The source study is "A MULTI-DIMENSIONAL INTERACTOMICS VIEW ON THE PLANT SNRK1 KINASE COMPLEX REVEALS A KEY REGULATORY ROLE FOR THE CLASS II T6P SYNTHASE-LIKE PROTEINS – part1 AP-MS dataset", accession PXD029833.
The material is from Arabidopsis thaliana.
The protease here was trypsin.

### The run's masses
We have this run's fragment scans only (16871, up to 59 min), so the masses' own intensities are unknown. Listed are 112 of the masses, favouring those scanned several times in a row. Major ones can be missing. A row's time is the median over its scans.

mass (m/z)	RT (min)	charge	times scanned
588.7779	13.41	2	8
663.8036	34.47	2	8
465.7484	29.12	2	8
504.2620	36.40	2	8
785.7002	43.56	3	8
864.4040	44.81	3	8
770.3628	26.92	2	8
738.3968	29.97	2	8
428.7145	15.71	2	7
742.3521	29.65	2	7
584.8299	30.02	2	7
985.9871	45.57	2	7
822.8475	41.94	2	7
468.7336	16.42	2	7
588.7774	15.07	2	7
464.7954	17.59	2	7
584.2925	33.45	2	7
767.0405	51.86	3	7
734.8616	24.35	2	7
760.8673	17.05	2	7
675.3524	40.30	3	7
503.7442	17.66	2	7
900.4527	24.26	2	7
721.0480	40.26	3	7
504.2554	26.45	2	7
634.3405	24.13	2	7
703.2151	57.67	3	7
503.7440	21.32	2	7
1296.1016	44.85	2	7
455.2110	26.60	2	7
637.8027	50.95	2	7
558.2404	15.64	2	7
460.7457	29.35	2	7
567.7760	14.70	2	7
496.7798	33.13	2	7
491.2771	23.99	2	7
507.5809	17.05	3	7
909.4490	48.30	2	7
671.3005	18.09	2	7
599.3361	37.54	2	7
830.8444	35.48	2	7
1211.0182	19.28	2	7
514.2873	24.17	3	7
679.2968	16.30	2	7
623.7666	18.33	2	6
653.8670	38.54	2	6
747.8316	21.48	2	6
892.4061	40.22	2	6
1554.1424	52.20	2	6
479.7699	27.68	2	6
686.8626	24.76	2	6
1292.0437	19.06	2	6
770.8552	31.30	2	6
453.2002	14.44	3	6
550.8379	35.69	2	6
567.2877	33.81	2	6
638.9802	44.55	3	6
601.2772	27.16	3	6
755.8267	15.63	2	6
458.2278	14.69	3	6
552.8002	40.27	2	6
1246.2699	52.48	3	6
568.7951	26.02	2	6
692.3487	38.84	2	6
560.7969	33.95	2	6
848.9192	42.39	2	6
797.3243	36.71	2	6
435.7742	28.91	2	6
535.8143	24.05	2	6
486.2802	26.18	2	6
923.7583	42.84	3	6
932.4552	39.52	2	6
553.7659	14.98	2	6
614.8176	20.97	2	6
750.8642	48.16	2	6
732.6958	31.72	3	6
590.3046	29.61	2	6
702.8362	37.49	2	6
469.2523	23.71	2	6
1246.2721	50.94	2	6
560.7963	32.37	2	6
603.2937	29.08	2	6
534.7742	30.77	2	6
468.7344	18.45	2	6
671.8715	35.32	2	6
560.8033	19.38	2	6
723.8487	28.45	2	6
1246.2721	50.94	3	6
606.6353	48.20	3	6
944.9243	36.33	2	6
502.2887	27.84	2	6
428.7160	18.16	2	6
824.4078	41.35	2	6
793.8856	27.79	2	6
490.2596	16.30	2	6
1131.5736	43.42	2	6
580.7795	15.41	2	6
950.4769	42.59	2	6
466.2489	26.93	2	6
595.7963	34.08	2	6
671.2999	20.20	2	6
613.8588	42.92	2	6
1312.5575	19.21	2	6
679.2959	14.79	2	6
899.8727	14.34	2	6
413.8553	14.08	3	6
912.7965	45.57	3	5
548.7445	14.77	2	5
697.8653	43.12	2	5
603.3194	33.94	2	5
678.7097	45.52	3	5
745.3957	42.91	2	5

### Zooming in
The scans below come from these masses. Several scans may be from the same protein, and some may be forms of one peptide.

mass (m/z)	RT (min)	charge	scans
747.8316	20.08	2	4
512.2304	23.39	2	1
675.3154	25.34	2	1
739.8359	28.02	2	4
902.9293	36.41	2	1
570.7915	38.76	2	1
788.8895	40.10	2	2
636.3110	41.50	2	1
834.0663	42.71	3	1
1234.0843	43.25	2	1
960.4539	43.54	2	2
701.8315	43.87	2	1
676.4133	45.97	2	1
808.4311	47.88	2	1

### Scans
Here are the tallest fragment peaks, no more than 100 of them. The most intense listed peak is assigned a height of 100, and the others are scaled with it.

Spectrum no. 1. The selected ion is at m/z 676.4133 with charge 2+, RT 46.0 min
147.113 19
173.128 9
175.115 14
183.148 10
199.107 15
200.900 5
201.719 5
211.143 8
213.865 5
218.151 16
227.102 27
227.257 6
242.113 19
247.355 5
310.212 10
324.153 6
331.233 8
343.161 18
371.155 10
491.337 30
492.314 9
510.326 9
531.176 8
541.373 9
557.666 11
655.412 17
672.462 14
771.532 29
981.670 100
Proposed peptide: SGPEPIVISIVLK
Match confidence: strong
From: hypothetical protein (AT9943_LOCUS22775, A0A7G2FI01)
Fragment assignments: 147.113 y1 | 672.462 y6 | 771.532 y7 | 981.670 y9 | 491.337 y9^2+ | 242.113 b3 | 371.155 b4 | 541.373 y5-H2O | 343.161 a4 | 183.148 int PI-CO | 199.107 int PE-CO | 211.143 int PI | 227.102 int PE | 310.212 int PIV | 324.153 int PEP | 510.326 int PIVIS

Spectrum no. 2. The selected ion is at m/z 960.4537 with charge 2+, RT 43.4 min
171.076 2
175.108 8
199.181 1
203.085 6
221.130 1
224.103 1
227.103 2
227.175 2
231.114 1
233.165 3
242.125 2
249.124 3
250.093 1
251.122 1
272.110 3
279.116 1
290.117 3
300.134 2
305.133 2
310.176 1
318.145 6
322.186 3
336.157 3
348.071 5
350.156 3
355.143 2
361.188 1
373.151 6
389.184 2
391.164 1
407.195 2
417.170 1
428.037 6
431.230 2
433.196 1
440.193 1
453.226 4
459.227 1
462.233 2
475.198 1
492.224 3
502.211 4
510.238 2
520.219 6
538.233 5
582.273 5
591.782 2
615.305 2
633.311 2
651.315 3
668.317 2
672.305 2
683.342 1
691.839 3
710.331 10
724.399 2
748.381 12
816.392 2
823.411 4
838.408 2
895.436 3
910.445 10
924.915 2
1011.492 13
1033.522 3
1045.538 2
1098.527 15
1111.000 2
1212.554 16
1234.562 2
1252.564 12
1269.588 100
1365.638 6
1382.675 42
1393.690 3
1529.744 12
Proposed peptide: MASTFIGNSTSIQEMFR
Match confidence: very strong
From: Tubulin beta-4 chain (TUBB4, P24636) (or a close relative)
Fragment assignments: 322.186 y2 | 453.226 y3 | 582.273 y4 | 710.331 y5 | 823.411 y6 | 910.445 y7 | 1011.492 y8 | 1098.527 y9 | 1212.554 y10 | 1269.588 y11 | 1382.675 y12 | 691.839 y12^2+ | 1529.744 y13 | 203.085 b2 | 290.117 b3 | 391.164 b4 | 538.233 b5 | 651.315 b6 | 1252.564 y11-NH3 | 1365.638 y12-NH3 | 272.110 b3-H2O | 373.151 b4-H2O | 520.219 b5-H2O | 633.311 b6-H2O | 510.238 a5 | 221.130 int TF-CO | 231.114 int TF-H2O | 249.124 int TF | 251.122 int MF-CO | 279.116 int MF | 318.145 int STF-H2O | 336.157 int STF | 407.195 int ASTF

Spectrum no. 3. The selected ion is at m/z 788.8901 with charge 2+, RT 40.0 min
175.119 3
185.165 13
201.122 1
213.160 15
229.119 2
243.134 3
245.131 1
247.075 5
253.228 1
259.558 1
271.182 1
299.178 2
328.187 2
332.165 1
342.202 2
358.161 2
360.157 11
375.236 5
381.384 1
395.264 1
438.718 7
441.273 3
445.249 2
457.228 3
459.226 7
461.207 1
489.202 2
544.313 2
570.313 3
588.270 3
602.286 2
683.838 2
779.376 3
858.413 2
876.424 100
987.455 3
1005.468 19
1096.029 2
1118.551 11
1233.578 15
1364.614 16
Proposed peptide: VLMDLEPGTMDSLR
Match confidence: weak
Other contenders: VLMDLEPGTMDSIR (weak)
Mass alone cannot separate the I and L versions.
From: Tubulin beta-4 chain (TUBB4, P24636) (or a close relative)
Fragment assignments under the best match: 175.119 y1 | 375.236 y3 | 779.376 y7 | 876.424 y8 | 438.718 y8^2+ | 1005.468 y9 | 1118.551 y10 | 1233.578 y11 | 1364.614 y12 | 213.160 b2 | 459.226 b4 | 858.413 y8-H2O | 987.455 y9-H2O | 185.165 a2 | 201.122 int SL | 229.119 int DL | 243.134 int LE | 245.131 int LM | 247.075 int MD | 358.161 int DLE | 360.157 int LMD | 489.202 int MDLE

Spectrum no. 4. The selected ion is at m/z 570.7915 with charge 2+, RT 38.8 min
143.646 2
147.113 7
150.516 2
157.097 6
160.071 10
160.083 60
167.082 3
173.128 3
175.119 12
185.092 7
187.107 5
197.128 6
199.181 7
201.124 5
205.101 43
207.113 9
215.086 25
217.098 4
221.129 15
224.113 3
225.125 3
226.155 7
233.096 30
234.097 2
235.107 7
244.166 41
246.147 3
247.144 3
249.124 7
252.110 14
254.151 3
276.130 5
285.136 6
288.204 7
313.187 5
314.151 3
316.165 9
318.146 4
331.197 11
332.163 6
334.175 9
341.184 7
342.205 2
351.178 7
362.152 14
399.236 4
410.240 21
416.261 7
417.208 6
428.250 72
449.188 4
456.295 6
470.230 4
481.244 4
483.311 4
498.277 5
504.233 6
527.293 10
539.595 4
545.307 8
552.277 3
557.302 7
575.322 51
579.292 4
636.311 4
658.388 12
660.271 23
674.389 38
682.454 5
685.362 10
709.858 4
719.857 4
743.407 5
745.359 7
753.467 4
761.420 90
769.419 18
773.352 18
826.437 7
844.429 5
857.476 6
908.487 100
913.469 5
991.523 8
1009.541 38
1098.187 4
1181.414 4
Proposed peptide: MTFSVFPSPK
Match confidence: very strong
From: Tubulin beta-4 chain (TUBB4, P24636) (or a close relative)
Fragment assignments: 147.113 y1 | 244.166 y2 | 331.197 y3 | 428.250 y4 | 575.322 y5 | 674.389 y6 | 761.420 y7 | 908.487 y8 | 1009.541 y9 | 233.096 b2 | 226.155 y2-H2O | 313.187 y3-H2O | 410.240 y4-H2O | 557.302 y5-H2O | 743.407 y7-H2O | 991.523 y9-H2O | 215.086 b2-H2O | 362.152 b3-H2O | 449.188 b4-H2O | 205.101 a2 | 157.097 int PS-CO | 167.082 int PS-H2O | 185.092 int PS | 187.107 int SV | 207.113 int FS-CO | 217.098 int FS-H2O | 221.129 int TF-CO | 235.107 int FS | 247.144 int VF | 249.124 int TF | 314.151 int FPS-H2O | 316.165 int FSV-H2O | 332.163 int FPS | 334.175 int FSV | 481.244 int FSVF

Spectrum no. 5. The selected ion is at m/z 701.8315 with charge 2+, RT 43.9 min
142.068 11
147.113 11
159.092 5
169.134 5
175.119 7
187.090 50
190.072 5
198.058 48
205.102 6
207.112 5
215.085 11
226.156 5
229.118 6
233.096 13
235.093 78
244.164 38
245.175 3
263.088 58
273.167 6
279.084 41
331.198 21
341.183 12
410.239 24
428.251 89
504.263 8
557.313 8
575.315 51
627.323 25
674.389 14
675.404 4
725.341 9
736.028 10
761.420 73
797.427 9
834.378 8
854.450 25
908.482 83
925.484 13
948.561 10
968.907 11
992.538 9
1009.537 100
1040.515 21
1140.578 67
Against scan 4, this peptide measures about 262.08 Da heavier. The peaks in common include that scan's y2, y3, y4, y5, y6, y7, y8 and y9.
Proposed peptide: MMMTFSVFPSPK
Match confidence: very strong
From: Tubulin beta-4 chain (TUBB4, P24636) (or a close relative)
Fragment assignments: 147.113 y1 | 244.164 y2 | 331.198 y3 | 428.251 y4 | 575.315 y5 | 674.389 y6 | 761.420 y7 | 908.482 y8 | 1009.537 y9 | 1140.578 y10 | 263.088 b2 | 226.156 y2-H2O | 410.239 y4-H2O | 557.313 y5-H2O | 235.093 a2 | 205.102 int MT-CO | 215.085 int MT-H2O | 233.096 int MT
Likely interfering peptide: LKPLGDAGPVIDAGGIFAYAR [z=3] - 175.119 y1 | 627.323 y5 | 797.427 y7 | 854.450 y8 | 925.484 y9 | 1040.515 y10

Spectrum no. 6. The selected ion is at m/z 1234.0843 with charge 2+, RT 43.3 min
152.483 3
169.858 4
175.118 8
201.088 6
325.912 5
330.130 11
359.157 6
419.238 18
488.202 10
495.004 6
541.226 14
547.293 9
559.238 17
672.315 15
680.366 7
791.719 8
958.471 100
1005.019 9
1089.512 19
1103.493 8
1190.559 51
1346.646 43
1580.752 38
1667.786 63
Proposed peptide: SAAEEALQSFSGVTMPNAEQPFR
Match confidence: very strong
From: Polyadenylate-binding protein RBP47A (RBP47A, F4I3B3)
Fragment assignments: 175.118 y1 | 419.238 y3 | 547.293 y4 | 958.471 y8 | 1089.512 y9 | 1190.559 y10 | 1346.646 y12 | 1580.752 y14 | 1667.786 y15 | 359.157 b4 | 488.202 b5 | 559.238 b6 | 672.315 b7 | 541.226 b6-H2O | 1103.493 b11-H2O | 201.088 int AE | 330.130 int AEE

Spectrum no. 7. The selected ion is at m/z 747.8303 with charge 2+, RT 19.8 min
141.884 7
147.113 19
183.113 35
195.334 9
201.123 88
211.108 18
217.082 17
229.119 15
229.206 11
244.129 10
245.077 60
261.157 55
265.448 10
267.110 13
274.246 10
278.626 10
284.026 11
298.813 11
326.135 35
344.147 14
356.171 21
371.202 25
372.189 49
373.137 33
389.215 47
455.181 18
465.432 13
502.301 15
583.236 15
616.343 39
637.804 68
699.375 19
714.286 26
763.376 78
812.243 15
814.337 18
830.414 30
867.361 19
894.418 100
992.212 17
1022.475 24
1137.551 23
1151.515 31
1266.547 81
Proposed peptide: EVDEQMM(ox)NIQNK
Match confidence: very strong
From: Tubulin beta-4 chain (TUBB4, P24636)
Fragment assignments: 147.113 y1 | 261.157 y2 | 389.215 y3 | 502.301 y4 | 616.343 y5 | 763.376 y6 | 894.418 y7 | 1022.475 y8 | 1151.515 y9 | 1266.547 y10 | 229.119 b2 | 344.147 b3 | 244.129 y2-NH3 | 371.202 y3-H2O | 372.189 y3-NH3 | 699.375 y6-CH4SO | 830.414 y7-CH4SO | 211.108 b2-H2O | 326.135 b3-H2O | 455.181 b4-H2O | 583.236 b5-H2O | 714.286 b6-H2O | 201.123 a2 | 217.082 int DE-CO | 245.077 int DE | 373.137 int DEQ

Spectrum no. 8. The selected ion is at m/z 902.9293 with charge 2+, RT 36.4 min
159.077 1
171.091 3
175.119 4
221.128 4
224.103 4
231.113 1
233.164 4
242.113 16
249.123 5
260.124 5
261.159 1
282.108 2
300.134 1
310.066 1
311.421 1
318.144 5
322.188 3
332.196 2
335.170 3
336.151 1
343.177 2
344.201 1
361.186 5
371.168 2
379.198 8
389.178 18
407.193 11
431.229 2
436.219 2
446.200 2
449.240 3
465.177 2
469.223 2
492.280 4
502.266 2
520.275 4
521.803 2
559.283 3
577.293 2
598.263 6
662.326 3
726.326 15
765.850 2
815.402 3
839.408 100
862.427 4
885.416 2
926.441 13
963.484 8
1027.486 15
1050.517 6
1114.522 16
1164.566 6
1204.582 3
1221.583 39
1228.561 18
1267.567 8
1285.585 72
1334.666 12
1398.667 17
Proposed peptide: ASTFIGNSTSIQEM(ox)FR
Match confidence: very strong
From: Tubulin beta-4 chain (TUBB4, P24636) (or a close relative)
Fragment assignments: 175.119 y1 | 322.188 y2 | 469.223 y3 | 598.263 y4 | 726.326 y5 | 839.408 y6 | 926.441 y7 | 1027.486 y8 | 1114.522 y9 | 1228.561 y10 | 1285.585 y11 | 1398.667 y12 | 159.077 b2 | 260.124 b3 | 407.193 b4 | 520.275 b5 | 577.293 b6 | 662.326 y5-CH4SO | 963.484 y8-CH4SO | 1050.517 y9-CH4SO | 1164.566 y10-CH4SO | 1221.583 y11-CH4SO | 1267.567 y11-H2O | 1334.666 y12-CH4SO | 242.113 b3-H2O | 389.178 b4-H2O | 502.266 b5-H2O | 559.283 b6-H2O | 379.198 a4 | 492.280 a5 | 221.128 int TF-CO | 231.113 int TF-H2O | 233.164 int FI-CO | 249.123 int TF | 261.159 int FI | 449.240 int STFI

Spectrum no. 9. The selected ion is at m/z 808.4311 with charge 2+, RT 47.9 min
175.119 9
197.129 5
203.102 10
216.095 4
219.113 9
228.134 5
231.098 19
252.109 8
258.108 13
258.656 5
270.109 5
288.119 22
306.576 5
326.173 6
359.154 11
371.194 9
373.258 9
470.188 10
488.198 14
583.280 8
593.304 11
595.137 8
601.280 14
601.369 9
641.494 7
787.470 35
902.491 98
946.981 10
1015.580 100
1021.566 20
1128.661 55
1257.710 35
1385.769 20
Proposed peptide: TEGAELIDSVLDVVR
Match confidence: very strong
From: Tubulin beta-4 chain (TUBB4, P24636) (or a close relative)
Fragment assignments: 175.119 y1 | 373.258 y3 | 601.369 y5 | 787.470 y7 | 902.491 y8 | 1015.580 y9 | 1128.661 y10 | 1257.710 y11 | 1385.769 y13 | 231.098 b2 | 288.119 b3 | 359.154 b4 | 488.198 b5 | 601.280 b6 | 270.109 b3-H2O | 470.188 b5-H2O | 583.280 b6-H2O | 203.102 a2 | 258.108 int EGA | 371.194 int GAEL

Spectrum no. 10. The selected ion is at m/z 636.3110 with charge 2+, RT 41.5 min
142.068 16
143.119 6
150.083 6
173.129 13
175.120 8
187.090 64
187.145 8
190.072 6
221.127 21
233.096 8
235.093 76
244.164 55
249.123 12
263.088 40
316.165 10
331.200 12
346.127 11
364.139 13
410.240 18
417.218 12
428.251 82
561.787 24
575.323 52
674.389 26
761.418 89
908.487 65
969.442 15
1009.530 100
Compared with scan 4, the neutral mass is about 131.04 Da heavier. Shared peaks include scan 4's y2, y3, y4, y5, y6, y7, y8 and y9. Shifted by that mass: scan 4's b2 to 364.139 (b3 here).
Proposed peptide: MMTFSVFPSPK
Match confidence: very strong
From: Tubulin beta-4 chain (TUBB4, P24636) (or a close relative)
Fragment assignments: 244.164 y2 | 331.200 y3 | 428.251 y4 | 575.323 y5 | 674.389 y6 | 761.418 y7 | 908.487 y8 | 1009.530 y9 | 263.088 b2 | 364.139 b3 | 410.240 y4-H2O | 561.787 y10-H2O^2+ | 346.127 b3-H2O | 235.093 a2 | 221.127 int TF-CO | 233.096 int MT | 249.123 int TF

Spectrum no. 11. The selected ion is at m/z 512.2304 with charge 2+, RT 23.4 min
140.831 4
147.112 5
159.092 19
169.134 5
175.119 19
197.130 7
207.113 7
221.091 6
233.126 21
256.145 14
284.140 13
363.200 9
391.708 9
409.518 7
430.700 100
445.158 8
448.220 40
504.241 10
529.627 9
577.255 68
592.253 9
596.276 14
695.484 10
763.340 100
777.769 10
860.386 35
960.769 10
Proposed peptide: YPWEGSER
Match confidence: very strong
From: Eukaryotic translation initiation factor 2 subunit beta (EIF2B, Q41969)
Fragment assignments: 175.119 y1 | 448.220 y4 | 577.255 y5 | 763.340 y6 | 860.386 y7 | 430.700 y7^2+ | 233.126 a2 | 256.145 int PW-CO | 284.140 int PW | 159.092 immonium W

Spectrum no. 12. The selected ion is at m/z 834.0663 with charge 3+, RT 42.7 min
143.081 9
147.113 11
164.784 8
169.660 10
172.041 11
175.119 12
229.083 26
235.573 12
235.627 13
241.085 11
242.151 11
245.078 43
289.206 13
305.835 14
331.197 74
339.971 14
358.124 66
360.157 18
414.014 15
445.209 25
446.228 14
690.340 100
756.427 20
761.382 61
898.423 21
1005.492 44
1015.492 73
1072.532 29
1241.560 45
Proposed peptide: (ac)-ADEINEIREEQEQLAPFDPSK
Match confidence: strong
From: Eukaryotic translation initiation factor 2 subunit beta (EIF2B, Q41969)
Fragment assignments: 147.113 y1 | 331.197 y3 | 446.228 y4 | 690.340 y6 | 761.382 y7 | 1015.492 y17^2+ | 229.083 b2 | 358.124 b3 | 1241.560 b10 | 242.151 int QL | 245.078 int DE | 360.157 int PFD

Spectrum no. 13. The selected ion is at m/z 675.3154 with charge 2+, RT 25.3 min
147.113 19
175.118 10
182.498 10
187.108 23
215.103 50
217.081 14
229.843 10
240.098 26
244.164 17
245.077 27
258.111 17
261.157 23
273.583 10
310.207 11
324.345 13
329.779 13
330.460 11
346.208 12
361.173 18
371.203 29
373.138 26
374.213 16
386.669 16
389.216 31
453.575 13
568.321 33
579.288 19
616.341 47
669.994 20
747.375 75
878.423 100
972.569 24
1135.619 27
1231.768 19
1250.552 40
Compared with scan 7, the neutral mass is about 145.03 Da lighter. Recurring here: scan 7's y1, y2, y3 and y5.
Proposed peptide: VDEQMMNIQNK
Match confidence: very strong
From: Tubulin beta-4 chain (TUBB4, P24636)
Fragment assignments: 147.113 y1 | 261.157 y2 | 389.216 y3 | 616.341 y5 | 747.375 y6 | 878.423 y7 | 1250.552 y10 | 215.103 b2 | 371.203 y3-H2O | 187.108 a2 | 217.081 int DE-CO | 240.098 int EQ-H2O | 245.077 int DE | 258.111 int EQ | 373.138 int DEQ

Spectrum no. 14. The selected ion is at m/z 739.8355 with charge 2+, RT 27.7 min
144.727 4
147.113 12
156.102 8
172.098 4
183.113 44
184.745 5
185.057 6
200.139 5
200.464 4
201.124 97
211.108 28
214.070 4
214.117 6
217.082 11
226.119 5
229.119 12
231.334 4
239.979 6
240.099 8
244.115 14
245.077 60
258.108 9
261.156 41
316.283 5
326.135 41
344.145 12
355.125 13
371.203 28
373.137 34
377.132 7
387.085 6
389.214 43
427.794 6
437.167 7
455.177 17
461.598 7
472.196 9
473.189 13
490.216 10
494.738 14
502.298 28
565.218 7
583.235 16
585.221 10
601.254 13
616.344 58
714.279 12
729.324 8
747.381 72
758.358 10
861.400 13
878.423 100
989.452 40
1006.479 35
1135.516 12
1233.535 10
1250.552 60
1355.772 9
Relative to scan 7, the neutral mass is about 15.99 Da lighter. Recurring here: scan 7's b2, b3, y1, y2, y3, y4 and y5. Moved by the same mass: scan 7's y6 to 747.381, y7 to 878.423, y8 to 1006.479, y9 to 1135.516, y10 to 1250.552.
Proposed peptide: EVDEQMMNIQNK
Match confidence: very strong
From: Tubulin beta-4 chain (TUBB4, P24636)
Fragment assignments: 147.113 y1 | 261.156 y2 | 389.214 y3 | 502.298 y4 | 616.344 y5 | 747.381 y6 | 878.423 y7 | 1006.479 y8 | 1135.516 y9 | 1250.552 y10 | 229.119 b2 | 344.145 b3 | 473.189 b4 | 371.203 y3-H2O | 861.400 y7-NH3 | 989.452 y8-NH3 | 1233.535 y10-NH3 | 211.108 b2-H2O | 326.135 b3-H2O | 455.177 b4-H2O | 583.235 b5-H2O | 714.279 b6-H2O | 201.124 a2 | 217.082 int DE-CO | 240.099 int EQ-H2O | 245.077 int DE | 258.108 int EQ | 355.125 int DEQ-H2O | 373.137 int DEQ | 377.132 int MMN | 490.216 int MMNI

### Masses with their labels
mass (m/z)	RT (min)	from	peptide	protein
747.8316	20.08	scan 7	EVDEQMM(ox)NIQNK	TUBB4
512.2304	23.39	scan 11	YPWEGSER	EIF2B
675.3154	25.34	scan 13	VDEQMMNIQNK	TUBB4
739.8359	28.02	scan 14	EVDEQMMNIQNK	TUBB4
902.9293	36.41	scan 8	ASTFIGNSTSIQEM(ox)FR	TUBB4 (or a close relative)
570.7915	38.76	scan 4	MTFSVFPSPK	TUBB4 (or a close relative)
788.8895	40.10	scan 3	VLMDLEPGTMDSLR (I or L uncertain)	TUBB4 (or a close relative)
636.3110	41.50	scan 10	MMTFSVFPSPK	TUBB4 (or a close relative)
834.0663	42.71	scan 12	(ac)-ADEINEIREEQEQLAPFDPSK	EIF2B
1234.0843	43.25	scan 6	SAAEEALQSFSGVTMPNAEQPFR	RBP47A
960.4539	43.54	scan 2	MASTFIGNSTSIQEMFR	TUBB4 (or a close relative)
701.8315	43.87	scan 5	MMMTFSVFPSPK	TUBB4 (or a close relative)
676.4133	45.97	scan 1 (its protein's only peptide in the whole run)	SGPEPIVISIVLK	hypothetical protein (A0A7G2FI01) (rests on one peptide)
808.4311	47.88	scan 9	TEGAELIDSVLDVVR	TUBB4 (or a close relative)

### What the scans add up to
- Scans 2, 3, 4, 5, 7, 8, 9, 10, 13 and 14: 9 peptides of Tubulin beta-4 chain (TUBB4, P24636). These scans cover residues 64-77, 107-121, 163-174, 325-336 and 363-379 of its 444 residues. 7 of the peptides could also come from a close relative.
- Scans 11 and 12: 2 peptides of Eukaryotic translation initiation factor 2 subunit beta (EIF2B, Q41969). These scans cover residues 2-22 and 107-114 of its 268 residues.